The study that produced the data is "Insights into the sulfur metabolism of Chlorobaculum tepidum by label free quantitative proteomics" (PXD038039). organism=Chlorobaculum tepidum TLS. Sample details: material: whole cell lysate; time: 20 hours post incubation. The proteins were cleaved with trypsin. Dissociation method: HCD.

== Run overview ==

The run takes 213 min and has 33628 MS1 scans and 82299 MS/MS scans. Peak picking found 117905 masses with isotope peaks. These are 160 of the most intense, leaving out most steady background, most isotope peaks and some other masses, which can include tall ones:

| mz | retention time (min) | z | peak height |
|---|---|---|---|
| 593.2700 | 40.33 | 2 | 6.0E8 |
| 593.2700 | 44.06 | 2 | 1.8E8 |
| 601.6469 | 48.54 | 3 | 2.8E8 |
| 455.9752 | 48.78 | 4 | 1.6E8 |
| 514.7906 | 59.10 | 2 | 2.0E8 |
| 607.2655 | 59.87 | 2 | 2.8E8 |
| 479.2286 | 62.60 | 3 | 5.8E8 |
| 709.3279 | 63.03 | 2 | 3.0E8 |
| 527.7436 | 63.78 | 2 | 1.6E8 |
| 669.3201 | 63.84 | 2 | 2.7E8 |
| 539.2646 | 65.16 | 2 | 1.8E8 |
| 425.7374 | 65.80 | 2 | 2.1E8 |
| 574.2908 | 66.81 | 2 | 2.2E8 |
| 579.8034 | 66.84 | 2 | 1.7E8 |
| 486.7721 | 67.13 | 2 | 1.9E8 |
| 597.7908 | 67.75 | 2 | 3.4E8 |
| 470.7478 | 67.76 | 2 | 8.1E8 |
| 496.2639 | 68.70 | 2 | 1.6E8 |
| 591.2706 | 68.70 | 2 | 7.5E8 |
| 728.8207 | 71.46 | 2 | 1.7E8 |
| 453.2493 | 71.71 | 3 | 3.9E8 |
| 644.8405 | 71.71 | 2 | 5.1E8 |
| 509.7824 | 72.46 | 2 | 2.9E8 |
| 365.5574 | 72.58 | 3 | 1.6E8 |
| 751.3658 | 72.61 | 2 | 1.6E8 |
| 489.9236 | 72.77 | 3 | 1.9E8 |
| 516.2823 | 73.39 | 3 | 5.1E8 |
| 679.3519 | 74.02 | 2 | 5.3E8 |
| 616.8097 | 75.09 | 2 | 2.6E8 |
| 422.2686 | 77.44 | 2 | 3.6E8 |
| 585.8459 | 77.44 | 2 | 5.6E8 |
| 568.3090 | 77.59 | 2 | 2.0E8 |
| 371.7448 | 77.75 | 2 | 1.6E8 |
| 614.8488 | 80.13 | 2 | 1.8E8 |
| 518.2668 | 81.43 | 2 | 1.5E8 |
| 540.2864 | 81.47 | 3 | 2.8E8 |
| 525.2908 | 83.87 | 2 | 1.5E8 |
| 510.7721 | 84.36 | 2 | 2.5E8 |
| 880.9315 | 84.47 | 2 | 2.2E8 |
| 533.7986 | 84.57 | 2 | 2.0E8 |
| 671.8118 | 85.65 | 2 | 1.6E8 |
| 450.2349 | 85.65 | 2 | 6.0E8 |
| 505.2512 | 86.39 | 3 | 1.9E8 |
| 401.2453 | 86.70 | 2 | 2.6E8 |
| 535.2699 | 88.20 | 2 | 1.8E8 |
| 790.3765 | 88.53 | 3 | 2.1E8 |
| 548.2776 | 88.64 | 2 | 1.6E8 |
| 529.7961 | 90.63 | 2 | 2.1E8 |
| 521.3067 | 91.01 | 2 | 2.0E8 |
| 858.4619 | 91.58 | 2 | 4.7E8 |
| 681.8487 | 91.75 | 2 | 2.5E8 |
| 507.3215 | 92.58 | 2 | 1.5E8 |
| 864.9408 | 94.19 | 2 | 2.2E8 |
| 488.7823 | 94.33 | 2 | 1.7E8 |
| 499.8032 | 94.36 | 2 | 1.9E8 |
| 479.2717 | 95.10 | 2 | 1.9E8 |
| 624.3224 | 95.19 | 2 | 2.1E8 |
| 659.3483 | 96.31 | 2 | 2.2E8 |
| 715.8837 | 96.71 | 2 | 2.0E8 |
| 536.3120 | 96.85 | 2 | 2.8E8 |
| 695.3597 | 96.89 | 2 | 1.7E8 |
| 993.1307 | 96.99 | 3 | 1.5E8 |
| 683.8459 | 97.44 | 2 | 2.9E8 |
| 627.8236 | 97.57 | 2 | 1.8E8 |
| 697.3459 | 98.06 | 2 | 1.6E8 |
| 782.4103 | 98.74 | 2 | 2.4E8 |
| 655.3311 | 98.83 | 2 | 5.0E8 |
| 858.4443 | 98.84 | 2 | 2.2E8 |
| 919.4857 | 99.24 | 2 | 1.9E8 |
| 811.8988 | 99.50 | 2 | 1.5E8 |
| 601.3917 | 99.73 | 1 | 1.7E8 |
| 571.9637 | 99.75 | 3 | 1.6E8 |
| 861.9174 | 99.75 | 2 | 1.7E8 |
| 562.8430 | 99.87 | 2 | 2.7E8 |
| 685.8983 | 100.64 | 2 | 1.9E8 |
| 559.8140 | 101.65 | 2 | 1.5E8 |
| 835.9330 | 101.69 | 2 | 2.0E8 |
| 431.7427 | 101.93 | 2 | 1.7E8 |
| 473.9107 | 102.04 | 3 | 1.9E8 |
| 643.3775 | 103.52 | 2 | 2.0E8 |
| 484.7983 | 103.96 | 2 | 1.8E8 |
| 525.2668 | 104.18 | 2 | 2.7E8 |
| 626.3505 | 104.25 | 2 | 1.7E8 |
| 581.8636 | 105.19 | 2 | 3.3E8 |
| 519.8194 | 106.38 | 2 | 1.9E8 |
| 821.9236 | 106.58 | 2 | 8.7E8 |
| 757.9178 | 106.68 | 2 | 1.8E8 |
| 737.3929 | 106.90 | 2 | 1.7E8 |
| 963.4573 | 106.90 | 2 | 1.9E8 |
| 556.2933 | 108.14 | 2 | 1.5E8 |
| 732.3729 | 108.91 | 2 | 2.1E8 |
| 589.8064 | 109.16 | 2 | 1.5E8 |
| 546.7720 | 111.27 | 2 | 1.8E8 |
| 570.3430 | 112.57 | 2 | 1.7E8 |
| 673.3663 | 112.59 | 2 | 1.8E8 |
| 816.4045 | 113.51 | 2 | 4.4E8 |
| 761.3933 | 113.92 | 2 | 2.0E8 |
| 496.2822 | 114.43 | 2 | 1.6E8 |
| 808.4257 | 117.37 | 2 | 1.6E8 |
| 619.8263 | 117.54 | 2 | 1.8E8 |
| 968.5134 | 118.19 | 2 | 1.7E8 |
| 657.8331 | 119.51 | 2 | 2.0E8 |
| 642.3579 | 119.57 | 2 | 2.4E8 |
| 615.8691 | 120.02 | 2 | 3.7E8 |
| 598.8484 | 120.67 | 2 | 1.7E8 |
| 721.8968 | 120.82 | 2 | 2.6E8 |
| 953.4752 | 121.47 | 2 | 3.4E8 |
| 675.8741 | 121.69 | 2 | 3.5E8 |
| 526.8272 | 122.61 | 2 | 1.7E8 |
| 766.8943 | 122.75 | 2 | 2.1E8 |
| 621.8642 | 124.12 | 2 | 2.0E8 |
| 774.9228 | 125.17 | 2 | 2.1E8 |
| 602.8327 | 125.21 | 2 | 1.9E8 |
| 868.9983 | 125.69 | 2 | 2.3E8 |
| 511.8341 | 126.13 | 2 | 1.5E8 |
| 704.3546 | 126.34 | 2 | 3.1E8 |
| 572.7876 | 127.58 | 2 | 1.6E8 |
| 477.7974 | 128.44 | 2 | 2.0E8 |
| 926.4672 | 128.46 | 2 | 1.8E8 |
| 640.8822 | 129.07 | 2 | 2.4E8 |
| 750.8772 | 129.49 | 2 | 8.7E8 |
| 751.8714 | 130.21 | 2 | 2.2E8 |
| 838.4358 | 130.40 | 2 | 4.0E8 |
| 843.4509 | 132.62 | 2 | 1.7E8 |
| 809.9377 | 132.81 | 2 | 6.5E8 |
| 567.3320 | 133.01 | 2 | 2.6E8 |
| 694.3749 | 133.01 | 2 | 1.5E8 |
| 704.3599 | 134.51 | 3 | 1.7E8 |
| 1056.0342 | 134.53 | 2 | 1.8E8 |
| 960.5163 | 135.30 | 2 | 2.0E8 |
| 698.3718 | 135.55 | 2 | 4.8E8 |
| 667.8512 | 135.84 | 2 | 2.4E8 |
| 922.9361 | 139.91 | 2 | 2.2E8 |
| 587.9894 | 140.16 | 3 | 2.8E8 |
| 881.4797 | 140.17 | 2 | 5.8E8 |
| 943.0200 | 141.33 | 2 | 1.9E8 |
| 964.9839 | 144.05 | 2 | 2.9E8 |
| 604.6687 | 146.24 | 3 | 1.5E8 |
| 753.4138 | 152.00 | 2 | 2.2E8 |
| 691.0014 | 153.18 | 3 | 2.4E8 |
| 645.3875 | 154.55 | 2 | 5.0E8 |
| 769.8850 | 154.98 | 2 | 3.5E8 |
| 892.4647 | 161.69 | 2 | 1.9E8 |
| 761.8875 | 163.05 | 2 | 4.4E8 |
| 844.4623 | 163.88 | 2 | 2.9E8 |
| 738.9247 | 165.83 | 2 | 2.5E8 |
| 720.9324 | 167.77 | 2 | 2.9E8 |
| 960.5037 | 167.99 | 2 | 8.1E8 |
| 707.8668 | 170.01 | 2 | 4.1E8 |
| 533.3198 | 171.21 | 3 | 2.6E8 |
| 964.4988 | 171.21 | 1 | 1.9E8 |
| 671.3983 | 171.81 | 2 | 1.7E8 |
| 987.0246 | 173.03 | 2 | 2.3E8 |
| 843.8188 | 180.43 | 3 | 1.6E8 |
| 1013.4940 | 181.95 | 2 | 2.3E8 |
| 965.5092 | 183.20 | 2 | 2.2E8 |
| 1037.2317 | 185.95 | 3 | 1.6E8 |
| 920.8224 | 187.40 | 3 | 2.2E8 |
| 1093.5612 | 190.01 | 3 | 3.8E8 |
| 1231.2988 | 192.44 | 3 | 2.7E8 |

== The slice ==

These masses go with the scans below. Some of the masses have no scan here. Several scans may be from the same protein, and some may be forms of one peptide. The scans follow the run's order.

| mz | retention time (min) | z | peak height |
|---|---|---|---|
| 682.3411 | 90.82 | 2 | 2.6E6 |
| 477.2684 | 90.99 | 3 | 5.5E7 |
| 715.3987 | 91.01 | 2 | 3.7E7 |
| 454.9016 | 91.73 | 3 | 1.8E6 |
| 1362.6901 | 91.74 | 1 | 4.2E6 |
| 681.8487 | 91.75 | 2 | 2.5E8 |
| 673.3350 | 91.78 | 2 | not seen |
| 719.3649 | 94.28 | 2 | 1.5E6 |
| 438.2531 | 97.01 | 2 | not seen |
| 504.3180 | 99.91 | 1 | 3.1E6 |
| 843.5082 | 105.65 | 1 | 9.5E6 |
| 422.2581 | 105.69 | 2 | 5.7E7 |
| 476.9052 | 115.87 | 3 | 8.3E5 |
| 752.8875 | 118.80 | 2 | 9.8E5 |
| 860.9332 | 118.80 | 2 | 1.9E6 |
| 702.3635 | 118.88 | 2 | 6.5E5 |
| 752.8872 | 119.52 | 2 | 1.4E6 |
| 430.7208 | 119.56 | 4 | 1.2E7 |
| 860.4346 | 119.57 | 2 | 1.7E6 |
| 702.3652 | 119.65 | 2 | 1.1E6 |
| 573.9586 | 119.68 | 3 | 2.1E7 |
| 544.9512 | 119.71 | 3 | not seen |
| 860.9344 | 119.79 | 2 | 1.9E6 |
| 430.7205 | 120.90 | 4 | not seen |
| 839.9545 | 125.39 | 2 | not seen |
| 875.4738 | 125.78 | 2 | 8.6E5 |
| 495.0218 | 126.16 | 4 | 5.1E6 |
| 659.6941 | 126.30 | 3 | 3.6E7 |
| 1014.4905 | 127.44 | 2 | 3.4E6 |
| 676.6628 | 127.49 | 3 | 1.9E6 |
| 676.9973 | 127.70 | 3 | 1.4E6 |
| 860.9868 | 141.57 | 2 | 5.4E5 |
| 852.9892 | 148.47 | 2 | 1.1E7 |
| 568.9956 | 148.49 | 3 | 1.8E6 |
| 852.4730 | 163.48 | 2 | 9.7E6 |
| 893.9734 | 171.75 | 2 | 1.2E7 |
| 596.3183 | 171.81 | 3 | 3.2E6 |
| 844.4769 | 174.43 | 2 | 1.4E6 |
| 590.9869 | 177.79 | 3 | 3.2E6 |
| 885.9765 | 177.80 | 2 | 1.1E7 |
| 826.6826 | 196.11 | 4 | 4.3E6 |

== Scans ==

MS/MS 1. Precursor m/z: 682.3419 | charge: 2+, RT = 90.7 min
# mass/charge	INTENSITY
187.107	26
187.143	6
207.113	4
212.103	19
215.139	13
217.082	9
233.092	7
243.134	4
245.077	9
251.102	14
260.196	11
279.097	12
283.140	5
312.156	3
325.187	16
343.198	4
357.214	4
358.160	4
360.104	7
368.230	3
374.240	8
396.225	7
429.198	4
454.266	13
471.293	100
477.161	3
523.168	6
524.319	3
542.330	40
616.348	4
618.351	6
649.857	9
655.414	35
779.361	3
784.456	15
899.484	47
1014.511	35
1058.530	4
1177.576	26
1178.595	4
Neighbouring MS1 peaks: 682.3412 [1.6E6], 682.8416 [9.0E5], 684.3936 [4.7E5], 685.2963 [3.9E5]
Peak assignments:
b2: 187.107
int(PN): 212.103
int(EI-CO): 215.139
int(N[Deamidated]E-CO): 217.082
int(EI): 243.134
int(N[Deamidated]E): 245.077
int(YD-CO): 251.102
y2: 260.196
int(YD): 279.097
int(APN): 283.140
int(PNL): 325.187
y3-NH3: 357.214
int(N[Deamidated]EI): 358.160
int(DN[Deamidated]E): 360.104
y3: 374.240
int(IAPN): 396.225
int(N[Deamidated]EIA): 429.198
y4-NH3: 454.266
y4: 471.293
int(YDN[Deamidated]E): 523.168
y5: 542.330
y6: 655.414
y7: 784.456
y8: 899.484
y9: 1014.511
y10: 1177.576
Peptide: SVYDN[Deamidated]EIAPNLK
Match probability: 0.99
Protein: Ketol-acid reductoisomerase (NADP(+)) (ilvC, Q8KER7)

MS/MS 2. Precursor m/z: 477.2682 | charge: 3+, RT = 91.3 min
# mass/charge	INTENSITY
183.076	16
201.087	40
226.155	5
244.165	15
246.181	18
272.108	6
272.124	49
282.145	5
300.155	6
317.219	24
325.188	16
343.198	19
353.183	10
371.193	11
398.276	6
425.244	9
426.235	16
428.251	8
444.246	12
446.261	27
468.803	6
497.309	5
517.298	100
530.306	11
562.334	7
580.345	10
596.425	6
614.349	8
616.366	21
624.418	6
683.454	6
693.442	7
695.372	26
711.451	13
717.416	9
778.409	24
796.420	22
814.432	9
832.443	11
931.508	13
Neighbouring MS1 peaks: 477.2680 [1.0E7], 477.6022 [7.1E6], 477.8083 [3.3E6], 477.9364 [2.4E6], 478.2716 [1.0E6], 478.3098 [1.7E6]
Peak assignments:
b2-H2O: 183.076
b2: 201.087
y2: 246.181
int(AEA): 272.124
int(VAE-H2O): 282.145
int(VAE): 300.155
y3: 317.219
a4: 343.198
b4-H2O: 353.183
b4: 371.193
int(GLKV): 398.276
y4-H2O: 428.251
int(KVDT): 444.246
y4: 446.261
y5: 517.298
y10 2+: 530.306
b6-H2O: 580.345
y6: 616.366
b7-H2O: 695.372
y7: 717.416
b8-H2O: 796.420
b8: 814.432
y8: 832.443
y9: 931.508
Peptide: EAGLKVDTVAEAVK
Match probability: 0.99
Protein: Ketol-acid reductoisomerase (NADP(+)) (ilvC, Q8KER7)

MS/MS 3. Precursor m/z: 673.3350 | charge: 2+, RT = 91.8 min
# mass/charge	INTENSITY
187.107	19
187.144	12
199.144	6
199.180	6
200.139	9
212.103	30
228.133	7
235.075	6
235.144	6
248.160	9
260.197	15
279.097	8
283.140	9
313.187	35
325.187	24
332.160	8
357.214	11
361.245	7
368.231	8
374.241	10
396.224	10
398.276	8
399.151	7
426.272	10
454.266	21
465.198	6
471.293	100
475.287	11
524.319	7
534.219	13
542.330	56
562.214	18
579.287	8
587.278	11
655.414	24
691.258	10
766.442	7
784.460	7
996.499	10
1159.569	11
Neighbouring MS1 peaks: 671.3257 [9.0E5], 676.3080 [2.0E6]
Against scan 1, the neutral mass is about 18.01 Da lighter. The peaks in common include scan 1's b2, y2, y3, y4, y5, y6 and y7. Shifted by that mass: scan 1's y9 to 996.499, y10 to 1159.569.
Peak assignments:
b2: 187.107
int(NL-CO): 200.139
int(PN): 212.103
int(NL): 228.133
y2: 260.197
int(YD): 279.097
int(APN): 283.140
int(PNL): 325.187
b3-H2O: 332.160
y3-NH3: 357.214
y3: 374.241
int(IAPN): 396.224
y4-NH3: 454.266
b4: 465.198
y4: 471.293
a5: 534.219
y5: 542.330
b5: 562.214
y6: 655.414
b6: 691.258
y7-H2O: 766.442
y7: 784.460
y9: 996.499
y10: 1159.569
Peptide: SVYDN[Ammonia-loss]EIAPNLK
Match probability: 0.90
Protein: Ketol-acid reductoisomerase (NADP(+)) (ilvC, Q8KER7)

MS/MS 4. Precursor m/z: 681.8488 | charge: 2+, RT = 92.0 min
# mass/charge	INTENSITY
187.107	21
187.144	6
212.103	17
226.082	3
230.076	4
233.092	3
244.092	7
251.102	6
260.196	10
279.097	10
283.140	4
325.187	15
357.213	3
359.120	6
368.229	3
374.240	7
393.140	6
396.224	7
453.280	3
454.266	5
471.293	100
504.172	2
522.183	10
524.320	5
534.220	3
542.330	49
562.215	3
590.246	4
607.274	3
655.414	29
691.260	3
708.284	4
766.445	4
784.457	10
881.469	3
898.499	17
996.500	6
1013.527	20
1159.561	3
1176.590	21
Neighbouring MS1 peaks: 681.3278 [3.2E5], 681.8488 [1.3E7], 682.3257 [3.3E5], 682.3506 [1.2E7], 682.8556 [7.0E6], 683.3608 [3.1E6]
Compared with scan 1, this peptide measures about 0.99 Da lighter. Shared peaks include scan 1's b2, y2, y3, y4, y5, y6 and y7. Shifted by that mass: that scan's y8 to 898.499, y9 to 1013.527, y10 to 1176.590.
Peak assignments:
b2: 187.107
int(PN): 212.103
int(NE-H2O): 226.082
int(DN): 230.076
int(NE): 244.092
int(YD-CO): 251.102
y2: 260.196
int(YD): 279.097
int(APN): 283.140
int(PNL): 325.187
y3-NH3: 357.213
int(DNE): 359.120
y3: 374.240
int(YDN): 393.140
int(IAPN): 396.224
y4-H2O: 453.280
y4-NH3: 454.266
y4: 471.293
int(YDNE): 522.183
y5: 542.330
b5-NH3: 562.215
y6: 655.414
b6-NH3: 691.260
b6: 708.284
y7-H2O: 766.445
y7: 784.457
y8-NH3: 881.469
y8: 898.499
y9-NH3: 996.500
y9: 1013.527
y10-NH3: 1159.561
y10: 1176.590
Peptide: SVYDNEIAPNLK
Match probability: 0.99
Protein: Ketol-acid reductoisomerase (NADP(+)) (ilvC, Q8KER7)

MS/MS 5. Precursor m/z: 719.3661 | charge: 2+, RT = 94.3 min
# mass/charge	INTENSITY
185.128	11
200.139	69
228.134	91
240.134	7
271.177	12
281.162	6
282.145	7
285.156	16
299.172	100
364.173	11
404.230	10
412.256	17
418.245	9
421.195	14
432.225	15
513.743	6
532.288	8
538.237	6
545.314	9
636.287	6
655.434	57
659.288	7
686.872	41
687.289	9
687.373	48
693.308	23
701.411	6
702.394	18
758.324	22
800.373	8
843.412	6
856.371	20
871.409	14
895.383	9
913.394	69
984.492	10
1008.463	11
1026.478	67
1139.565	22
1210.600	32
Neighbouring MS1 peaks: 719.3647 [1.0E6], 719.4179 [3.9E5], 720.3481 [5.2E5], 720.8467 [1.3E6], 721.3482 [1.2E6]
Peak assignments:
int(IA): 185.128
a2: 200.139
b2: 228.134
a3: 271.177
b3-H2O: 281.162
b3-NH3: 282.145
b3: 299.172
y3: 364.173
b4: 412.256
y4: 421.195
y10 2+: 513.743
y6: 636.287
y7: 693.308
y8: 856.371
y9-H2O: 895.383
y9: 913.394
y10-H2O: 1008.463
y10: 1026.478
y11: 1139.565
y12: 1210.600
Peptide: NIAILGYGSQGHAH
Match probability: 0.99
Protein: Ketol-acid reductoisomerase (NADP(+)) (ilvC, Q8KER7)

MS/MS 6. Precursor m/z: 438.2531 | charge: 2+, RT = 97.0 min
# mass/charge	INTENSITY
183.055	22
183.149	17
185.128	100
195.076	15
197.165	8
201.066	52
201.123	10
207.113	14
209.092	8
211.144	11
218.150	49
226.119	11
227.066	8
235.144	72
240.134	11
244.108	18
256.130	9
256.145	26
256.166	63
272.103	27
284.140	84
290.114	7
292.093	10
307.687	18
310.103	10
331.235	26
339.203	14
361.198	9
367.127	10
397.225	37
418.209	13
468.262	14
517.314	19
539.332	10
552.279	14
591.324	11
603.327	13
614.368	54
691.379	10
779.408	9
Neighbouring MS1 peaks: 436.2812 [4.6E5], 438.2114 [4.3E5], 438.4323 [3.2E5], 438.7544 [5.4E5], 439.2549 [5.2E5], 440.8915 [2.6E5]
Peak assignments: none made
Peptide: unidentified

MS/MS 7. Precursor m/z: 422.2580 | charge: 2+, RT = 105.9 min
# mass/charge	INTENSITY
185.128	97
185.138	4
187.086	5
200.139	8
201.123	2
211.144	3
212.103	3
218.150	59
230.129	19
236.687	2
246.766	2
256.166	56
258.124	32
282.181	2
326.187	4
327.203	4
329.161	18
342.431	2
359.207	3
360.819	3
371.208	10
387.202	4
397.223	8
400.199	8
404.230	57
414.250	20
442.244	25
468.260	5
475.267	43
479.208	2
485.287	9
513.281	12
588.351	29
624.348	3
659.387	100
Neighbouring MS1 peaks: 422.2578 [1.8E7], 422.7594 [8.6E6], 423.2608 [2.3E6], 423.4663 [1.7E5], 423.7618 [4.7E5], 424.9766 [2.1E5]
Peak assignments:
b2: 185.128
y2-H2O: 200.139
y2-NH3: 201.123
y2: 218.150
int(AW-CO): 230.129
b3: 256.166
int(AW): 258.124
int(AWA): 329.161
int(LAW): 371.208
y3-NH3: 387.202
y3: 404.230
int(ALAW): 442.244
y4: 475.267
y5: 588.351
y6: 659.387
Peptide: AIALAWAK
Match probability: 0.99
Protein: Ketol-acid reductoisomerase (NADP(+)) (ilvC, Q8KER7)

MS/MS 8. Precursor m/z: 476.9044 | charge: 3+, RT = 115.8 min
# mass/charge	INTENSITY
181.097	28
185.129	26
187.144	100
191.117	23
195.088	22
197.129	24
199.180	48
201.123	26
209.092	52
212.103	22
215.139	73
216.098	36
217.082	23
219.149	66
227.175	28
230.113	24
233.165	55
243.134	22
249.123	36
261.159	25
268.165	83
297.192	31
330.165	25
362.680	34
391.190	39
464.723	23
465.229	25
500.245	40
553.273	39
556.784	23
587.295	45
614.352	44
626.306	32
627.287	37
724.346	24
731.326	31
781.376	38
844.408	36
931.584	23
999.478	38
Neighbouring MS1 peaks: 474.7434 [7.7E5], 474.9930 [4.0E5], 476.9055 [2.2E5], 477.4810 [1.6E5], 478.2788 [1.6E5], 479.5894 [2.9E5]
Peak assignments:
int(GAT-H2O): 212.103
b3: 216.098
int(GAT): 230.113
y6 2+: 362.680
y7 2+: 391.190
y8 2+: 464.723
y8 2+ isotope: 465.229
y9 2+: 500.245
y10 2+: 556.784
y5: 587.295
y6: 724.346
y7: 781.376
y9: 999.478
Peptide: SGATLAFGHGFNIH
Match probability: 0.99
Protein: Ketol-acid reductoisomerase (NADP(+)) (ilvC, Q8KER7)

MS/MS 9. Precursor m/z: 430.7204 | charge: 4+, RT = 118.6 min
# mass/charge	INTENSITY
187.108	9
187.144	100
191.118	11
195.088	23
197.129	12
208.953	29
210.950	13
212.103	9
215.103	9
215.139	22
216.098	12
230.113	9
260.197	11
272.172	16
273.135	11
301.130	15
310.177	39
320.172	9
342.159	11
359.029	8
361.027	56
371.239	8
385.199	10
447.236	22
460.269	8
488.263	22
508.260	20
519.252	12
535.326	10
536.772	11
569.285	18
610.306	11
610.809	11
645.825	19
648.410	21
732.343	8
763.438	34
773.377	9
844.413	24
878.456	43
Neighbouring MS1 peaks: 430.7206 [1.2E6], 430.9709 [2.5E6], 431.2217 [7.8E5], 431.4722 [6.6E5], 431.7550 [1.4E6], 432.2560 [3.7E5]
Against scan 8, this peptide measures about 291.16 Da heavier. Shared peaks include scan 8's b3. Shifted by that mass, divided by the ion's charge: that scan's y5 to 878.456 (y7 here), y6 2+ to 508.260 (y8 2+ here), y7 2+ to 536.772 (y9 2+ here), y8 2+ to 610.306 (y10 2+ here), y9 2+ to 645.825 (y11 2+ here).
Peak assignments:
int(GAT-H2O): 212.103
b3: 216.098
int(GAT): 230.113
y2: 310.177
int(FGH): 342.159
y3: 447.236
y8 2+: 508.260
y9 2+: 536.772
y10 2+: 610.306
y10 2+ isotope: 610.809
y11 2+: 645.825
y7: 878.456
Peptide: SGATLAFGHGFNIHYK
Match probability: 0.99
Protein: Ketol-acid reductoisomerase (NADP(+)) (ilvC, Q8KER7)

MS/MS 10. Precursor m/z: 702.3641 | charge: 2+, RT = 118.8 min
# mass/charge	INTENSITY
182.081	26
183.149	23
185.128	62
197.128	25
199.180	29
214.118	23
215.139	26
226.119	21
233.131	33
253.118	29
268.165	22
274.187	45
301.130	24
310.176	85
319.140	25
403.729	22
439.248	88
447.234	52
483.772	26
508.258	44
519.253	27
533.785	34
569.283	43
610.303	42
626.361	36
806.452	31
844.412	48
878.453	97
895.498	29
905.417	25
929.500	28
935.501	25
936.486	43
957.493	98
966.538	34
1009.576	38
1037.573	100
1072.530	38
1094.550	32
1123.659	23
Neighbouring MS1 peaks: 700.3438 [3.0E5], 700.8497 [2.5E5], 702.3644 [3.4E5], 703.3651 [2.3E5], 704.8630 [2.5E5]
Relative to scan 9, the neutral mass is about 316.14 Da lighter. Shared peaks include that scan's y2, y3, y7, y8 2+ and y10 2+.
Peak assignments:
b2: 185.128
y2: 310.176
int(GFN): 319.140
y3: 447.234
y8 2+: 508.258
y10 2+: 610.303
b8: 844.412
y7: 878.453
a9: 929.500
b9: 957.493
y9: 1072.530
b10: 1094.550
Peptide: LAFGHGFNIHYK
Match probability: 0.99
Protein: Ketol-acid reductoisomerase (NADP(+)) (ilvC, Q8KER7)

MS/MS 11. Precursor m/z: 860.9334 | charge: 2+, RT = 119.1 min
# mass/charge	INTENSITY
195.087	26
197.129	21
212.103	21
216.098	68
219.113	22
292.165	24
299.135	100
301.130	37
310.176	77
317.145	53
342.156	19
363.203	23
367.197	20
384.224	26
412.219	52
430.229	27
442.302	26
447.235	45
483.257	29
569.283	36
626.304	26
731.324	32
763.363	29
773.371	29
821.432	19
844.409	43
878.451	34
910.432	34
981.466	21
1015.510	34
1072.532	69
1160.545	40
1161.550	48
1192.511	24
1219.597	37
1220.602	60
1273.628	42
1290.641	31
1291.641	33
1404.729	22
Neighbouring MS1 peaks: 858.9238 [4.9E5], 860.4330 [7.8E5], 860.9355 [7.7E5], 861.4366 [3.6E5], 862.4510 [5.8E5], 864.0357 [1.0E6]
Peak assignments:
int(GH): 195.087
b3: 216.098
int(AF): 219.113
y2-H2O: 292.165
b4-H2O: 299.135
int(HY): 301.130
y2: 310.176
b4: 317.145
int(FGH): 342.156
b5-H2O: 412.219
b5: 430.229
y3: 447.235
b6-H2O: 483.257
y6: 821.432
y7: 878.451
y8: 1015.510
y9: 1072.532
b12: 1160.545
b12 isotope: 1161.550
y10: 1219.597
y10 isotope: 1220.602
b13: 1273.628
y11: 1290.641
y11 isotope: 1291.641
Peptide: SGATLAFGHGFNIHYK as its M+1 isotope
Match probability: 0.99
Protein: Ketol-acid reductoisomerase (NADP(+)) (ilvC, Q8KER7)

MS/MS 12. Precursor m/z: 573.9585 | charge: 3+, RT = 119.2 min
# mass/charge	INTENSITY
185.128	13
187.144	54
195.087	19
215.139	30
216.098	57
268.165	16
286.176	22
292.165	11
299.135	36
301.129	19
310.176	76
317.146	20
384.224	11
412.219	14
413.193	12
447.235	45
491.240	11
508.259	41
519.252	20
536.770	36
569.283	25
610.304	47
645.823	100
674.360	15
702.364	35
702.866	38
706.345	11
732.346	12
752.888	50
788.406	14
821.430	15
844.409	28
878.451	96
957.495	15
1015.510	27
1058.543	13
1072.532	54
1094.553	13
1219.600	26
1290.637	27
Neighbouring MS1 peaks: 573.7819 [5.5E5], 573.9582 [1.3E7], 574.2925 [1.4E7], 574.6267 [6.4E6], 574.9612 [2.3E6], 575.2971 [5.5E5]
The same neutral mass as scan 9, at another charge. Shared peaks include that scan's b3, y2, y3, y7, y8 2+, y9 2+, y10 2+ and y11 2+.
Peak assignments:
int(LA): 185.128
int(TL-CO): 187.144
int(GH): 195.087
int(TL): 215.139
b3: 216.098
int(ATL-H2O): 268.165
int(ATL): 286.176
y2-H2O: 292.165
b4-H2O: 299.135
int(HY): 301.129
y2: 310.176
b4: 317.146
b5-H2O: 412.219
int(AFGH): 413.193
y3: 447.235
y8 2+: 508.259
y9 2+: 536.770
y10 2+: 610.304
y11 2+: 645.823
y5: 674.360
y12 2+: 702.364
y12 2+ isotope: 702.866
y13 2+: 752.888
y14 2+: 788.406
y6: 821.430
y7: 878.451
y8: 1015.510
y9: 1072.532
y10: 1219.600
y11: 1290.637
Peptide: SGATLAFGHGFNIHYK
Match probability: 0.99
Protein: Ketol-acid reductoisomerase (NADP(+)) (ilvC, Q8KER7)

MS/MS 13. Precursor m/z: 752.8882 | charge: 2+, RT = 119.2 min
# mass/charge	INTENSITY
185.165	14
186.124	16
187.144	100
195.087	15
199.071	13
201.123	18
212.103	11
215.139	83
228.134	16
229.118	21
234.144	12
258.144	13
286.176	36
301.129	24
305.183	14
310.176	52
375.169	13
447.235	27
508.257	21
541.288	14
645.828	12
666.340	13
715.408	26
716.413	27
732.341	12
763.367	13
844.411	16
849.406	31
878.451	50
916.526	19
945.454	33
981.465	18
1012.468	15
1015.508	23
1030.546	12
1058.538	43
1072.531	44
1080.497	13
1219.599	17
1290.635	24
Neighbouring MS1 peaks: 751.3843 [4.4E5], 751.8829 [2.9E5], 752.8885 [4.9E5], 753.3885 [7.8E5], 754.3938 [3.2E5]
Relative to scan 10, the neutral mass is about 101.05 Da heavier. Shared peaks include that scan's y2, y3, y7, y8 2+ and y9. Moved by the same mass: that scan's b2 to 286.176 (b3 here), b8 to 945.454 (b9 here), b9 to 1058.538 (b10 here).
Peak assignments:
a2: 187.144
int(GH): 195.087
b2: 215.139
int(NI): 228.134
b3: 286.176
int(HY): 301.129
y2: 310.176
y3: 447.235
y8 2+: 508.257
y11 2+: 645.828
b7-H2O: 666.340
y7: 878.451
b9: 945.454
y8: 1015.508
a10: 1030.546
b10: 1058.538
y9: 1072.531
y10: 1219.599
y11: 1290.635
Peptide: TLAFGHGFNIHYK
Match probability: 0.99
Protein: Ketol-acid reductoisomerase (NADP(+)) (ilvC, Q8KER7)

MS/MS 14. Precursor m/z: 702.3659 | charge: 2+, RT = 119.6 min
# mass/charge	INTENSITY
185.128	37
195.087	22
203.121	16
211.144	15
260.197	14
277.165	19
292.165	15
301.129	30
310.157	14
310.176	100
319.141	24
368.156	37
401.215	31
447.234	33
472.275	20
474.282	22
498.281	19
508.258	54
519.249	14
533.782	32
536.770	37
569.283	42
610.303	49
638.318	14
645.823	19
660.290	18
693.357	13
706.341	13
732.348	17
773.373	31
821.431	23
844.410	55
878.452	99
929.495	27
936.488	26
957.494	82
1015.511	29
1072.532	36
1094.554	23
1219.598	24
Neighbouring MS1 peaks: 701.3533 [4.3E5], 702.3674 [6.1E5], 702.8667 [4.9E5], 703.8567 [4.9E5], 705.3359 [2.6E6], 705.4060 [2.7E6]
Same precursor as scan 10. Recurring here: scan 10's b9, b10, y2, y3, y7, y8 2+, y9 and y10 2+.
Peak assignments:
b2: 185.128
int(GH): 195.087
y2-H2O: 292.165
int(HY): 301.129
y2: 310.176
int(GFN): 319.141
y3: 447.234
y8 2+: 508.258
y9 2+: 536.770
y10 2+: 610.303
y11 2+: 645.823
precursor-H2O 2+: 693.357
y6: 821.431
b8: 844.410
y7: 878.452
a9: 929.495
b9: 957.494
y8: 1015.511
y9: 1072.532
b10: 1094.554
y10: 1219.598
Peptide: LAFGHGFNIHYK
Match probability: 0.99
Protein: Ketol-acid reductoisomerase (NADP(+)) (ilvC, Q8KER7)

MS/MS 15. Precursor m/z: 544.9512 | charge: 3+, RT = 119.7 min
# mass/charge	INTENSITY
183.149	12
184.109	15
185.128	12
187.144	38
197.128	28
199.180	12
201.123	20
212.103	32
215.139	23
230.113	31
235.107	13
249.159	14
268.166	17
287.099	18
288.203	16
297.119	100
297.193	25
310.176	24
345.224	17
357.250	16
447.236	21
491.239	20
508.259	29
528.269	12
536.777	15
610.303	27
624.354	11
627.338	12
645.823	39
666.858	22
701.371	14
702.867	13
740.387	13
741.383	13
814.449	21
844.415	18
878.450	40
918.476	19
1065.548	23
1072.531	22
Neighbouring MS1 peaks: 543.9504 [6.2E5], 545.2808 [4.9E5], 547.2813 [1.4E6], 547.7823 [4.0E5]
Against scan 9, this peptide measures about 87.02 Da lighter. Shared peaks include scan 9's y2, y3, y7, y8 2+, y10 2+ and y11 2+.
Peak assignments:
b3-H2O: 212.103
b3: 230.113
y2: 310.176
y3: 447.236
y8 2+: 508.259
y10 2+: 610.303
y11 2+: 645.823
y7: 878.450
y9: 1072.531
Peptide: GATLAFGHGFNIHYK
Match probability: 0.90
Protein: Ketol-acid reductoisomerase (NADP(+)) (ilvC, Q8KER7)

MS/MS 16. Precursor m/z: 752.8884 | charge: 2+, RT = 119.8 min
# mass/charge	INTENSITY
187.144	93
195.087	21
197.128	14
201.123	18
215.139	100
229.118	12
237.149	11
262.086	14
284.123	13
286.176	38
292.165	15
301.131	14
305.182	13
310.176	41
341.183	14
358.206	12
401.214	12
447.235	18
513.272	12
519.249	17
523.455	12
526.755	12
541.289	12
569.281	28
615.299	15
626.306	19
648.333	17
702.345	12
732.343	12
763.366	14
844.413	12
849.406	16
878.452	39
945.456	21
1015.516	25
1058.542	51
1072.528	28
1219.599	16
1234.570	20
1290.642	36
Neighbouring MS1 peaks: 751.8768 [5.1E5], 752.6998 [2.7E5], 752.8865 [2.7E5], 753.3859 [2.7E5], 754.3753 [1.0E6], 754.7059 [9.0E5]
The same precursor as scan 13. Recurring here: that scan's b10, y2, y3, y7, y8, y9, y10 and y11.
Peak assignments:
a2: 187.144
int(GH): 195.087
b2-H2O: 197.128
b2: 215.139
b3: 286.176
y2-H2O: 292.165
int(HY): 301.131
y2: 310.176
y3: 447.235
y7: 878.452
b9: 945.456
y8: 1015.516
b10: 1058.542
y9: 1072.528
y10: 1219.599
y11: 1290.642
Peptide: TLAFGHGFNIHYK
Match probability: 0.99
Protein: Ketol-acid reductoisomerase (NADP(+)) (ilvC, Q8KER7)

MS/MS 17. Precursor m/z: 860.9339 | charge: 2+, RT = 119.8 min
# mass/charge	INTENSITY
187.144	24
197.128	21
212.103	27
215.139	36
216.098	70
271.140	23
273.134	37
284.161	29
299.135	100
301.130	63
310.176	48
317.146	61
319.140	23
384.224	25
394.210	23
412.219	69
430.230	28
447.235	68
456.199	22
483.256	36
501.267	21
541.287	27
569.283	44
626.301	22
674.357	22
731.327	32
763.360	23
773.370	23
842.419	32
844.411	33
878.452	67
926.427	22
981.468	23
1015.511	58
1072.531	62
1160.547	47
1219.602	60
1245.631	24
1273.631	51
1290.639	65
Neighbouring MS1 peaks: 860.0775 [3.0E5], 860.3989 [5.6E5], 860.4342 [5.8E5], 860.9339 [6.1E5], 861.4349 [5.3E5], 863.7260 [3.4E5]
Peak assignments:
int(TL-CO): 187.144
int(TL-H2O): 197.128
int(TL): 215.139
b3: 216.098
int(HY-CO): 273.134
b4-H2O: 299.135
int(HY): 301.130
y2: 310.176
b4: 317.146
int(GFN): 319.140
b5-H2O: 412.219
b5: 430.230
y3: 447.235
int(HGFN): 456.199
b6-H2O: 483.256
b6: 501.267
y5: 674.357
b9: 842.419
y7: 878.452
y8: 1015.511
y9: 1072.531
b12: 1160.547
y10: 1219.602
a13: 1245.631
b13: 1273.631
y11: 1290.639
Peptide: SGATLAFGHGFNIHYK as its M+1 isotope
Match probability: 0.99
Protein: Ketol-acid reductoisomerase (NADP(+)) (ilvC, Q8KER7)

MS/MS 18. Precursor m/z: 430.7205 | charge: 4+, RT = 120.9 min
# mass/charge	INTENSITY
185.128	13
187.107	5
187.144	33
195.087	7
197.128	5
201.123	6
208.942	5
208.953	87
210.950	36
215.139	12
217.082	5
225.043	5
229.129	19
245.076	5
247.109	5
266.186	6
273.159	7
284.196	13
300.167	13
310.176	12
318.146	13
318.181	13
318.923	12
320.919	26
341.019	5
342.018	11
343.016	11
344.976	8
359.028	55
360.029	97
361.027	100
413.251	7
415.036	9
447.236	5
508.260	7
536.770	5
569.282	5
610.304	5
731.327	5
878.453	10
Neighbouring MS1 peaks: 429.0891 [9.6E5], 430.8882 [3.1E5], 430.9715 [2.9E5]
The same precursor as scan 9, but 2 min later. Shared peaks include scan 9's y2, y3, y7, y8 2+, y9 2+ and y10 2+.
Peak assignments:
y2: 310.176
y3: 447.236
y8 2+: 508.260
y9 2+: 536.770
y10 2+: 610.304
y7: 878.453
Peptide: SGATLAFGHGFNIHYK
Match probability: 0.90
Protein: Ketol-acid reductoisomerase (NADP(+)) (ilvC, Q8KER7)

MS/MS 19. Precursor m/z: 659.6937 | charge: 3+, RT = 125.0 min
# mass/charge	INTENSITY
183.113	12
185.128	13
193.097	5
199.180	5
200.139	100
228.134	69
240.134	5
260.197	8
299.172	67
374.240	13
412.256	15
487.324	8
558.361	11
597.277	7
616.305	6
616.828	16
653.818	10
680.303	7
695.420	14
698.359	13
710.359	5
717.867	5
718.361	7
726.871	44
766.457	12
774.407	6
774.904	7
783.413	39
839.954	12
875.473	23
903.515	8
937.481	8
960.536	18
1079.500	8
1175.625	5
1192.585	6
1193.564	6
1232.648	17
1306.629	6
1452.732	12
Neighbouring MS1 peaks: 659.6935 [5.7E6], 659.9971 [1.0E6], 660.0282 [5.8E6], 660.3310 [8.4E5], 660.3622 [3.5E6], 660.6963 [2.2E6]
Compared with scan 5, the neutral mass is about 539.34 Da heavier. Shared peaks include scan 5's b2, b3 and b4. Moved by the same mass: that scan's y3 to 903.515 (y8 here), y4 to 960.536 (y9 here), y6 to 1175.625 (y11 here), y7 to 1232.648 (y12 here), y9 to 1452.732 (y14 here).
Peak assignments:
int(IA): 185.128
a2: 200.139
b2: 228.134
y2: 260.197
b3: 299.172
y3: 374.240
b4: 412.256
y4: 487.324
y5: 558.361
y12 2+: 616.828
y6: 695.420
y13 2+: 698.359
b14 2+: 710.359
y14-H2O 2+: 717.867
y14-NH3 2+: 718.361
y14 2+: 726.871
y7: 766.457
y15-H2O 2+: 774.407
y15-NH3 2+: 774.904
y15 2+: 783.413
y16 2+: 839.954
y17 2+: 875.473
y8: 903.515
y9: 960.536
y11: 1175.625
y12: 1232.648
y14: 1452.732
Peptide: NIAILGYGSQGHAHALNLK
Match probability: 0.99
Protein: Ketol-acid reductoisomerase (NADP(+)) (ilvC, Q8KER7)

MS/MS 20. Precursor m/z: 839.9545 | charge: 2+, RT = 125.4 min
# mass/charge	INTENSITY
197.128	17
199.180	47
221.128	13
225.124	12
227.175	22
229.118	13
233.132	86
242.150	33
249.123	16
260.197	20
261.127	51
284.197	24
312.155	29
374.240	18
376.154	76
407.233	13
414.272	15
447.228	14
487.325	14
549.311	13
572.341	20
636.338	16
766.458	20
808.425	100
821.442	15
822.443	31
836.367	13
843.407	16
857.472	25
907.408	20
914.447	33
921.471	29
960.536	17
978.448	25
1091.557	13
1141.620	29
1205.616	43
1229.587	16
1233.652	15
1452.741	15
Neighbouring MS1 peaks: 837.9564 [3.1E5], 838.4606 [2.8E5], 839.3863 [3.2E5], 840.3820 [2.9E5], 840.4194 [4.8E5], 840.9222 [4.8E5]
Relative to scan 19, the neutral mass is about 298.16 Da lighter. Shared peaks include that scan's y2, y3, y4, y7, y9 and y14.
Peak assignments:
a2: 199.180
b2: 227.175
y2: 260.197
b3: 284.197
y3: 374.240
y4: 487.325
y7: 766.458
y9: 960.536
y14: 1452.741
Peptide: ILGYGSQGHAHALNLK
Match probability: 0.90
Protein: Ketol-acid reductoisomerase (NADP(+)) (ilvC, Q8KER7)

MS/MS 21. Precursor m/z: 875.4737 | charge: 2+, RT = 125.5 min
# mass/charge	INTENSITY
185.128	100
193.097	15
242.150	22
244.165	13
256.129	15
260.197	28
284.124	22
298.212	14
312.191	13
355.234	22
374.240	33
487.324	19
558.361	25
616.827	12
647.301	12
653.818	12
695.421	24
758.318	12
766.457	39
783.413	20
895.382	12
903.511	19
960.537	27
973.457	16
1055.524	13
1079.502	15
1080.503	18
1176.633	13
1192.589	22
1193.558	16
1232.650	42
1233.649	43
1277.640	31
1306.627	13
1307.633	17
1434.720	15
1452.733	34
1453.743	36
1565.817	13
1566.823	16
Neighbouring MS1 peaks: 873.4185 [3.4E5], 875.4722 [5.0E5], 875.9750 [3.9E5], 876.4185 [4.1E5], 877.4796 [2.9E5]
Relative to scan 20, this peptide measures about 71.04 Da heavier. Shared peaks include scan 20's y2, y3, y4, y7, y9 and y14. Shifted by that mass: scan 20's b2 to 298.212 (b3 here), b3 to 355.234 (b4 here).
Peak assignments:
b2: 185.128
y2: 260.197
b3: 298.212
b4: 355.234
y3: 374.240
y4: 487.324
y5: 558.361
y12 2+: 616.827
y6: 695.421
y7: 766.457
y15 2+: 783.413
y8: 903.511
y9: 960.537
b11: 1055.524
b12: 1192.589
y12: 1232.650
y12 isotope: 1233.649
y14-H2O: 1434.720
y14: 1452.733
y14 isotope: 1453.743
y15: 1565.817
y15 isotope: 1566.823
Peptide: AILGYGSQGHAHALNLK
Match probability: 0.99
Protein: Ketol-acid reductoisomerase (NADP(+)) (ilvC, Q8KER7)

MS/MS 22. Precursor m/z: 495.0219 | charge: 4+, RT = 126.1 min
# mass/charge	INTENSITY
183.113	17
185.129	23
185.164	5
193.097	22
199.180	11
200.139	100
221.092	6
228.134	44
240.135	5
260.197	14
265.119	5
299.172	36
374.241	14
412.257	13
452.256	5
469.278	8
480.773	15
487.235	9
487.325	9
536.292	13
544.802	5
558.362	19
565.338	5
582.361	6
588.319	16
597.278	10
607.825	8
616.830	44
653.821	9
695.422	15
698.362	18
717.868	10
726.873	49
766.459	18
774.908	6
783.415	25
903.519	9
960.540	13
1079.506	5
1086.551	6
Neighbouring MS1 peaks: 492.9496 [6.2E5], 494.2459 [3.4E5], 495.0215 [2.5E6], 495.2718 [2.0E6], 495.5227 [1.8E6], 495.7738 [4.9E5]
Same neutral mass as scan 19, at another charge. The peaks in common include that scan's y6, y7, y8, y9, y12 2+, y13 2+, y14 2+ and y15 2+.
Peak assignments:
int(IA): 185.129
int(GY-CO): 193.097
a2: 200.139
int(GY): 221.092
b2: 228.134
y2: 260.197
b3: 299.172
y3: 374.241
b4: 412.257
y9 2+: 480.773
y4: 487.325
y10-NH3 2+: 536.292
y10 2+: 544.802
y5: 558.362
b6-NH3: 565.338
b6: 582.361
y11 2+: 588.319
y12-H2O 2+: 607.825
y12 2+: 616.830
y6: 695.422
y13 2+: 698.362
y14-H2O 2+: 717.868
y14 2+: 726.873
y7: 766.459
y15-NH3 2+: 774.908
y15 2+: 783.415
y8: 903.519
y9: 960.540
Peptide: NIAILGYGSQGHAHALNLK
Match probability: 0.99
Protein: Ketol-acid reductoisomerase (NADP(+)) (ilvC, Q8KER7)

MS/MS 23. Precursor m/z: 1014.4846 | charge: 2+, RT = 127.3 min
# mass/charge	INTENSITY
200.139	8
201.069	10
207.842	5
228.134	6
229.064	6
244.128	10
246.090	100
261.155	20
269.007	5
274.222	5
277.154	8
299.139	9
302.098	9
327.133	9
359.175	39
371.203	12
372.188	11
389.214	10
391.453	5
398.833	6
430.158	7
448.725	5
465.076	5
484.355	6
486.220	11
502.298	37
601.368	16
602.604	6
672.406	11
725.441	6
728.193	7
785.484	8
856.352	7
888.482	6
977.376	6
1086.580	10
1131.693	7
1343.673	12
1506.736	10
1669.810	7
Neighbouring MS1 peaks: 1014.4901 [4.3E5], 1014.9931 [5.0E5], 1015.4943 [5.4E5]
Peak assignments:
int(NI-CO): 200.139
int(NI): 228.134
b2-NH3: 229.064
y2-NH3: 244.128
b2: 246.090
y2: 261.155
int(IY): 277.154
int(YY-CO): 299.139
int(DAD): 302.098
int(YY): 327.133
b3: 359.175
y3-H2O: 371.203
y3-NH3: 372.188
y3: 389.214
int(QDAD): 430.158
y4: 502.298
y5: 601.368
y6: 672.406
y7: 785.484
y10: 1086.580
y12: 1343.673
y13: 1506.736
y14: 1669.810
Peptide: MNIYYEQDADLAVLQNK
Match probability: 0.90
Protein: Ketol-acid reductoisomerase (NADP(+)) (ilvC, Q8KER7)

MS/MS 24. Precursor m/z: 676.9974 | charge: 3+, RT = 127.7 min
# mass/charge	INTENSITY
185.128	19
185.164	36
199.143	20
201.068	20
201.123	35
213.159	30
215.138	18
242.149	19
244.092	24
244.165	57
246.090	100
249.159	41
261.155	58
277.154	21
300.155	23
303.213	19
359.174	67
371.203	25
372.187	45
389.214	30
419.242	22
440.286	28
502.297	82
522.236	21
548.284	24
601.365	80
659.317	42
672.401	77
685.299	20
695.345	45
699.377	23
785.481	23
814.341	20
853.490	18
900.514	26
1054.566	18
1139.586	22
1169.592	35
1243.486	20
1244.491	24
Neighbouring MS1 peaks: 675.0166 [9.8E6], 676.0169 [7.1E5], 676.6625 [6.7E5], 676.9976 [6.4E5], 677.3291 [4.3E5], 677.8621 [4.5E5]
Peak assignments:
int(LA): 185.128
int(VL-CO): 185.164
int(VL): 213.159
int(LQ): 242.149
int(QD): 244.092
b2: 246.090
int(IY-CO): 249.159
y2: 261.155
int(IY): 277.154
int(ADL): 300.155
b3: 359.174
y3-H2O: 371.203
y3-NH3: 372.187
y3: 389.214
y4: 502.297
b4: 522.236
y5: 601.365
y6: 672.401
b5: 685.299
y7: 785.481
b6: 814.341
y8: 900.514
b10: 1243.486
b10 isotope: 1244.491
Peptide: MNIYYEQDADLAVLQNK as its M+1 isotope
Match probability: 0.99
Protein: Ketol-acid reductoisomerase (NADP(+)) (ilvC, Q8KER7)

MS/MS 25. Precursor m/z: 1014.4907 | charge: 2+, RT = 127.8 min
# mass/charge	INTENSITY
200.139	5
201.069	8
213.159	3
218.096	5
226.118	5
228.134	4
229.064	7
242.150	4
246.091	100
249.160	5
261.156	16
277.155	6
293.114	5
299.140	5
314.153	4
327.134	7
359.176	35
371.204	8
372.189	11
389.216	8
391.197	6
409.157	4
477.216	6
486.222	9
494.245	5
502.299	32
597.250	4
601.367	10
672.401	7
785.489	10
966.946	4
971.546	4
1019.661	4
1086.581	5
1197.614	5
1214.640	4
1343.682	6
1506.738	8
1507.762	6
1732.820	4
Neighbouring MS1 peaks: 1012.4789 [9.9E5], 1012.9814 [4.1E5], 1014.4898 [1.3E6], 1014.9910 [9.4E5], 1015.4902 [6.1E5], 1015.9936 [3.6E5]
The same precursor as scan 23. Recurring here: that scan's y3, y4, y5, y6, y7, y10, y12 and y13.
Peak assignments:
int(NI-CO): 200.139
int(VL): 213.159
a2: 218.096
int(NI): 228.134
b2-NH3: 229.064
int(LQ): 242.150
b2: 246.091
int(IY-CO): 249.160
y2: 261.156
int(IY): 277.155
int(YE): 293.114
int(YY-CO): 299.140
int(YY): 327.134
b3: 359.176
y3-H2O: 371.204
y3-NH3: 372.189
y3: 389.216
int(NIY): 391.197
y4: 502.299
y5: 601.367
y6: 672.401
y7: 785.489
y9: 971.546
y10: 1086.581
y11-NH3: 1197.614
y11: 1214.640
y12: 1343.682
y13: 1506.738
Peptide: MNIYYEQDADLAVLQNK
Match probability: 0.99
Protein: Ketol-acid reductoisomerase (NADP(+)) (ilvC, Q8KER7)

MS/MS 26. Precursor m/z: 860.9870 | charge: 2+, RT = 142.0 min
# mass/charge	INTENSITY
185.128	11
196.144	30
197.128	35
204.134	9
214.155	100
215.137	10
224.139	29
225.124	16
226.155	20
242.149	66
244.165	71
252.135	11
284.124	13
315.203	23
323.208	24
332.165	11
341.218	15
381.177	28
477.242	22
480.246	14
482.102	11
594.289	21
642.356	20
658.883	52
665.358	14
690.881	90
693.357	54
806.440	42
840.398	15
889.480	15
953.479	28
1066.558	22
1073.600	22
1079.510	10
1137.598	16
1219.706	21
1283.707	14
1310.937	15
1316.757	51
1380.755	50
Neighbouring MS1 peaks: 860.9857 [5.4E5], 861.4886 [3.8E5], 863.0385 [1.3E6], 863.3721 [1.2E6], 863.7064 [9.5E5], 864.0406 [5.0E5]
Peak assignments:
int(IA): 185.128
int(VP): 197.128
a2: 214.155
b2-H2O: 224.139
b2-NH3: 225.124
y2-H2O: 226.155
b2: 242.149
y2: 244.165
int(PAD): 284.124
y3: 315.203
b3-H2O: 323.208
int(M[Oxidation]IA): 332.165
b3: 341.218
int(PPAD): 381.177
int(PPADV): 480.246
int(PPADVN): 594.289
y12 2+: 642.356
y13-CH4SO 2+: 658.883
y13 2+: 690.881
y12-CH4SO: 1219.706
y12: 1283.707
y13-CH4SO: 1316.757
y13: 1380.755
Peptide: QIVPPADVNVIM[Oxidation]IAPK
Match probability: 0.90
Protein: Ketol-acid reductoisomerase (NADP(+)) (ilvC, Q8KER7)

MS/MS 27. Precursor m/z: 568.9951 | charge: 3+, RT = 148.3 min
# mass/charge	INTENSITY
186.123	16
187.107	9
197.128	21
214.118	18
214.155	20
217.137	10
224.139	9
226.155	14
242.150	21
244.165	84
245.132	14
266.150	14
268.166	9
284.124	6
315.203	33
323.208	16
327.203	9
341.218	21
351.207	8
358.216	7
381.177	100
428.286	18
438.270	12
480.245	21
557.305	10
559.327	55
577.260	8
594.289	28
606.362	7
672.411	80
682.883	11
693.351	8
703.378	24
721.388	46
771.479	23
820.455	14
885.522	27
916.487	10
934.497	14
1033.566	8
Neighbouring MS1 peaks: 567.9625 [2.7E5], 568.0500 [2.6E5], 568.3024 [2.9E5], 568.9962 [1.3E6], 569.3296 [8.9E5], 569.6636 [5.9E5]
Relative to scan 26, the neutral mass is about 16.00 Da lighter. Recurring here: that scan's b2, b3, y2 and y3. Shifted by that mass, divided by the ion's charge: scan 26's y13 2+ to 682.883.
Peak assignments:
int(VN-CO): 186.123
int(VP): 197.128
int(VN): 214.118
a2: 214.155
int(IM-CO): 217.137
b2-H2O: 224.139
y2-H2O: 226.155
b2: 242.150
y2: 244.165
int(IM): 245.132
int(PPA): 266.150
int(PAD): 284.124
y3: 315.203
b3-H2O: 323.208
int(NVI): 327.203
b3: 341.218
int(IMI): 358.216
int(PPAD): 381.177
y4: 428.286
b4: 438.270
int(PPADV): 480.245
y5: 559.327
int(PPADVN): 594.289
b6: 606.362
y6: 672.411
y13 2+: 682.883
b7-H2O: 703.378
b7: 721.388
y7: 771.479
b8: 820.455
y8: 885.522
b9-H2O: 916.487
b9: 934.497
b10: 1033.566
Peptide: QIVPPADVNVIMIAPK
Match probability: 0.99
Protein: Ketol-acid reductoisomerase (NADP(+)) (ilvC, Q8KER7)

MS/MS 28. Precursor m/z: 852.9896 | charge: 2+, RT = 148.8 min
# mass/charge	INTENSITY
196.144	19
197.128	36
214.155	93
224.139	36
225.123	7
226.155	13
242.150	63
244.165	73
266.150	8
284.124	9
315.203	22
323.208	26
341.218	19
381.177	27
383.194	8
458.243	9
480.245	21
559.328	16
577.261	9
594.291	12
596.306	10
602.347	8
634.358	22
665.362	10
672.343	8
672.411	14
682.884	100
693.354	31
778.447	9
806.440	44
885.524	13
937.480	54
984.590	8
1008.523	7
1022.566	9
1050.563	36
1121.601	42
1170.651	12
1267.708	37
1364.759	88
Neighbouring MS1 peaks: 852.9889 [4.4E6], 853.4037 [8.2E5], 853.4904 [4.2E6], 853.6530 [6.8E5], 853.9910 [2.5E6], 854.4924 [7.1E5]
Same neutral mass as scan 27, at another charge. Recurring here: scan 27's b2, b3, y2, y3, y5, y6, y8 and y13 2+.
Peak assignments:
int(VP): 197.128
a2: 214.155
b2-H2O: 224.139
b2-NH3: 225.123
y2-H2O: 226.155
b2: 242.150
y2: 244.165
int(PPA): 266.150
int(PAD): 284.124
y3: 315.203
b3-H2O: 323.208
b3: 341.218
int(PPAD): 381.177
int(PADV): 383.194
int(NVIM): 458.243
int(PPADV): 480.245
y5: 559.328
int(PPADVN): 594.291
int(PADVNV): 596.306
y12 2+: 634.358
y6: 672.411
y13 2+: 682.884
y8: 885.524
y9: 984.590
y11: 1170.651
y12: 1267.708
y13: 1364.759
Peptide: QIVPPADVNVIMIAPK
Match probability: 0.99
Protein: Ketol-acid reductoisomerase (NADP(+)) (ilvC, Q8KER7)

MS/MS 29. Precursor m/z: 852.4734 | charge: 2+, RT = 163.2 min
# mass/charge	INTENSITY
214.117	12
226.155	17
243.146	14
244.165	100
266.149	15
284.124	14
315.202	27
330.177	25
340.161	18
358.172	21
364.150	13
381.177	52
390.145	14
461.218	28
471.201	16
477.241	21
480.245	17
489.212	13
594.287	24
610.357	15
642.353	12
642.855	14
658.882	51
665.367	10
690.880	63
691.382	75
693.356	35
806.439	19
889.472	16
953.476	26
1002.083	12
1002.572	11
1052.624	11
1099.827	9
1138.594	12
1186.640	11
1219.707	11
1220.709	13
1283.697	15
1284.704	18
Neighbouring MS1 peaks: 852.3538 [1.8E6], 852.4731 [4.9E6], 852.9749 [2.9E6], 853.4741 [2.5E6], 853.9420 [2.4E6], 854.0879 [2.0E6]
Compared with scan 26, the neutral mass is about 17.03 Da lighter. Shared peaks include scan 26's y2, y3, y12, y12 2+ and y13 2+.
Peak assignments:
y2-H2O: 226.155
y2: 244.165
int(PPA): 266.149
int(PAD): 284.124
y3: 315.202
int(PPAD): 381.177
int(PPADV): 480.245
int(PPADVN): 594.287
y12-CH4SO 2+: 610.357
y12 2+: 642.353
y12 2+ isotope: 642.855
y13-CH4SO 2+: 658.882
y13 2+: 690.880
y13 2+ isotope: 691.382
y11: 1186.640
y12-CH4SO: 1219.707
y12-CH4SO isotope: 1220.709
y12: 1283.697
y12 isotope: 1284.704
Peptide: [Gln->pyro-Glu]-QIVPPADVNVIM[Oxidation]IAPK
Match probability: 0.90
Protein: Ketol-acid reductoisomerase (NADP(+)) (ilvC, Q8KER7)

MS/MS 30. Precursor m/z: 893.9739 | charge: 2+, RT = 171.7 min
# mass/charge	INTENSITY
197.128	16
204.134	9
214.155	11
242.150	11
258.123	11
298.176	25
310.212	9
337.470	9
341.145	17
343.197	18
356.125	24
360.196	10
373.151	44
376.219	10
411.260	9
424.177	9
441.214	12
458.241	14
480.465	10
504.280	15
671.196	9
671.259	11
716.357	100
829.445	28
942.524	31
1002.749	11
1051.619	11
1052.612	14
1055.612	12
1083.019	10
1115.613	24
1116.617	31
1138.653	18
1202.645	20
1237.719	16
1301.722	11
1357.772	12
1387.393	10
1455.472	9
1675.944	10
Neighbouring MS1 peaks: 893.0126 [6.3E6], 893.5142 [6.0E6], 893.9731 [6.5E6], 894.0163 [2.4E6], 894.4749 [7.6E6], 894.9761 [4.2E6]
Peak assignments:
b2: 258.123
int(PDQ): 341.145
int(IVM[Oxidation]): 360.196
b3: 373.151
y3: 376.219
y4: 504.280
y6: 716.357
y7: 829.445
y8: 942.524
y9: 1055.612
y10-CH4SO: 1138.653
y10: 1202.645
y11-CH4SO: 1237.719
y11: 1301.722
Peptide: WADIVM[Oxidation]ILLPDQTQK
Match probability: 0.99
Protein: Ketol-acid reductoisomerase (NADP(+)) (ilvC, Q8KER7)

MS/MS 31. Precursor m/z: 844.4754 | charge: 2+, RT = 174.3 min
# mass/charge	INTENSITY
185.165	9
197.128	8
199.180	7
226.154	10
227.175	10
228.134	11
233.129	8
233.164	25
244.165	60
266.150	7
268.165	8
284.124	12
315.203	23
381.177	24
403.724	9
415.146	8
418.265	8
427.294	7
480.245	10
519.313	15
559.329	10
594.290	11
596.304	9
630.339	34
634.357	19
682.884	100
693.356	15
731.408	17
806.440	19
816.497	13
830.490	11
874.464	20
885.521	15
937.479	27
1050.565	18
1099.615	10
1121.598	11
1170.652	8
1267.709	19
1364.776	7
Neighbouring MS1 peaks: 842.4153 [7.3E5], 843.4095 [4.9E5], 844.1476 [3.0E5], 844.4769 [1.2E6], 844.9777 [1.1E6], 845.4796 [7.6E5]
Relative to scan 29, this peptide measures about 16.00 Da lighter. The peaks in common include that scan's y2 and y3. Moved by the same mass, divided by the ion's charge: that scan's y11 to 1170.652, y12 to 1267.709, y12 2+ to 634.357, y13 2+ to 682.884.
Peak assignments:
a2: 197.128
y2-H2O: 226.154
y2: 244.165
int(PPA): 266.150
int(PAD): 284.124
y3: 315.203
int(PPAD): 381.177
int(PPADV): 480.245
y5: 559.329
int(PPADVN): 594.290
int(PADVNV): 596.304
y12 2+: 634.357
y13 2+: 682.884
y8: 885.521
y10: 1099.615
y11: 1170.652
y12: 1267.709
Peptide: [Gln->pyro-Glu]-QIVPPADVNVIMIAPK
Match probability: 0.99
Protein: Ketol-acid reductoisomerase (NADP(+)) (ilvC, Q8KER7)

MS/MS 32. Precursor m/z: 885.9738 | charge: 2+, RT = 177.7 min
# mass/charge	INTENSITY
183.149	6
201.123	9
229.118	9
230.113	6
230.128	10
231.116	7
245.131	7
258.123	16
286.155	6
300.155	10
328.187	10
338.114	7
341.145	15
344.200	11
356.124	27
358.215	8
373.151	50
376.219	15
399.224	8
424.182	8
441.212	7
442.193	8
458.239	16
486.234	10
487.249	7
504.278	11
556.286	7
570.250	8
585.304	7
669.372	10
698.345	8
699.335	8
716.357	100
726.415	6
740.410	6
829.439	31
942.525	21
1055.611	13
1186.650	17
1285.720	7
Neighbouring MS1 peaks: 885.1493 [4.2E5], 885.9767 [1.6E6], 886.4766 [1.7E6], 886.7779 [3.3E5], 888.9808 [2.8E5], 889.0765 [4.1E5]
Against scan 30, the neutral mass is about 16.00 Da lighter. Recurring here: scan 30's b2, b3, y3 and y4. Moved by the same mass: scan 30's y10 to 1186.650, y11 to 1285.720.
Peak assignments:
int(DI-CO): 201.123
int(DI): 229.118
int(QT): 230.113
a2: 230.128
int(VM): 231.116
int(MI): 245.131
b2: 258.123
int(ADI): 300.155
int(DIV): 328.187
int(PDQ): 341.145
int(IVM): 344.200
int(MIL): 358.215
b3: 373.151
y3: 376.219
int(ADIV): 399.224
int(PDQT): 442.193
a4: 458.239
b4: 486.234
y4-NH3: 487.249
y4: 504.278
int(PDQTQ): 570.250
b5: 585.304
y6-NH3: 699.335
b8: 942.525
y10: 1186.650
y11: 1285.720
Peptide: WADIVMILLPDQTQK
Match probability: 0.99
Protein: Ketol-acid reductoisomerase (NADP(+)) (ilvC, Q8KER7)

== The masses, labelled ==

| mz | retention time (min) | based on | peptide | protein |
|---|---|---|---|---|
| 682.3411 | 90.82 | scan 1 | SVYDN[Deamidated]EIAPNLK | ilvC |
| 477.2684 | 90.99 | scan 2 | EAGLKVDTVAEAVK | ilvC |
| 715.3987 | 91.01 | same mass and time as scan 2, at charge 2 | EAGLKVDTVAEAVK | ilvC |
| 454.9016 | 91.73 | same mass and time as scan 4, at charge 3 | SVYDNEIAPNLK | ilvC |
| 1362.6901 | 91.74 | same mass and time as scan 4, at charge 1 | SVYDNEIAPNLK | ilvC |
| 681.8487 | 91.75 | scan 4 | SVYDNEIAPNLK | ilvC |
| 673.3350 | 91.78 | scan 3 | SVYDN[Ammonia-loss]EIAPNLK | ilvC |
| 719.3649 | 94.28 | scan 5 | NIAILGYGSQGHAH | ilvC |
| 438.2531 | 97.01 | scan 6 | not assigned | - |
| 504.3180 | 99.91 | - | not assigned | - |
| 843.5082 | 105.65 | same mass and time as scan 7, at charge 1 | AIALAWAK | ilvC |
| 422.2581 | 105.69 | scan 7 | AIALAWAK | ilvC |
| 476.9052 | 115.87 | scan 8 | SGATLAFGHGFNIH | ilvC |
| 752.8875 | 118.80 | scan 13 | TLAFGHGFNIHYK | ilvC |
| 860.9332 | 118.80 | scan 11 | SGATLAFGHGFNIHYK as its M+1 isotope | ilvC |
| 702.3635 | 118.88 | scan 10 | LAFGHGFNIHYK | ilvC |
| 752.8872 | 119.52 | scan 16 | TLAFGHGFNIHYK | ilvC |
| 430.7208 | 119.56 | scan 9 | SGATLAFGHGFNIHYK | ilvC |
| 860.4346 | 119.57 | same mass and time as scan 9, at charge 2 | SGATLAFGHGFNIHYK | ilvC |
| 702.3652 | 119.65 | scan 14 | LAFGHGFNIHYK | ilvC |
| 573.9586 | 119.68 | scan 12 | SGATLAFGHGFNIHYK | ilvC |
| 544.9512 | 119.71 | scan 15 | GATLAFGHGFNIHYK | ilvC |
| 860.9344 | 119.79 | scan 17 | SGATLAFGHGFNIHYK as its M+1 isotope | ilvC |
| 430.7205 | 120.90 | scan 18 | SGATLAFGHGFNIHYK | ilvC |
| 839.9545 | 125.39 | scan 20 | ILGYGSQGHAHALNLK | ilvC |
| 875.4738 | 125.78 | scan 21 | AILGYGSQGHAHALNLK | ilvC |
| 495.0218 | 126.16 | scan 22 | NIAILGYGSQGHAHALNLK | ilvC |
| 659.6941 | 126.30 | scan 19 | NIAILGYGSQGHAHALNLK | ilvC |
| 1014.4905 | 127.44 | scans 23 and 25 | MNIYYEQDADLAVLQNK | ilvC |
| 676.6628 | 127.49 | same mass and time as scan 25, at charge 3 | MNIYYEQDADLAVLQNK | ilvC |
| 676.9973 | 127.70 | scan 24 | MNIYYEQDADLAVLQNK as its M+1 isotope | ilvC |
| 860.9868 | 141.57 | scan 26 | QIVPPADVNVIM[Oxidation]IAPK | ilvC |
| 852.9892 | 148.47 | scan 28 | QIVPPADVNVIMIAPK | ilvC |
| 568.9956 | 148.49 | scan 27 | QIVPPADVNVIMIAPK | ilvC |
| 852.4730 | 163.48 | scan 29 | [Gln->pyro-Glu]-QIVPPADVNVIM[Oxidation]IAPK | ilvC |
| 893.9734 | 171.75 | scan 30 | WADIVM[Oxidation]ILLPDQTQK | ilvC |
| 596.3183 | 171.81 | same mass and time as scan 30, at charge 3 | WADIVM[Oxidation]ILLPDQTQK | ilvC |
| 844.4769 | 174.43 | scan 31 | [Gln->pyro-Glu]-QIVPPADVNVIMIAPK | ilvC |
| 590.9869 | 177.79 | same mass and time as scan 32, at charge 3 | WADIVMILLPDQTQK | ilvC |
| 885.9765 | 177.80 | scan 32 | WADIVMILLPDQTQK | ilvC |
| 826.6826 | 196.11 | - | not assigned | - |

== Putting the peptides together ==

- Scans 1, 2, 3, 4, 5, 7, 8, 9, 10, 11, 12, 13, 14, 15, 16, 17, 18, 19, 20, 21, 22, 23, 24, 25, 26, 27, 28, 29, 30, 31 and 32: 15 peptides of Ketol-acid reductoisomerase (NADP(+)) (ilvC, Q8KER7). These scans cover residues 1-36, 58-130 and 162-169 of its 330 residues.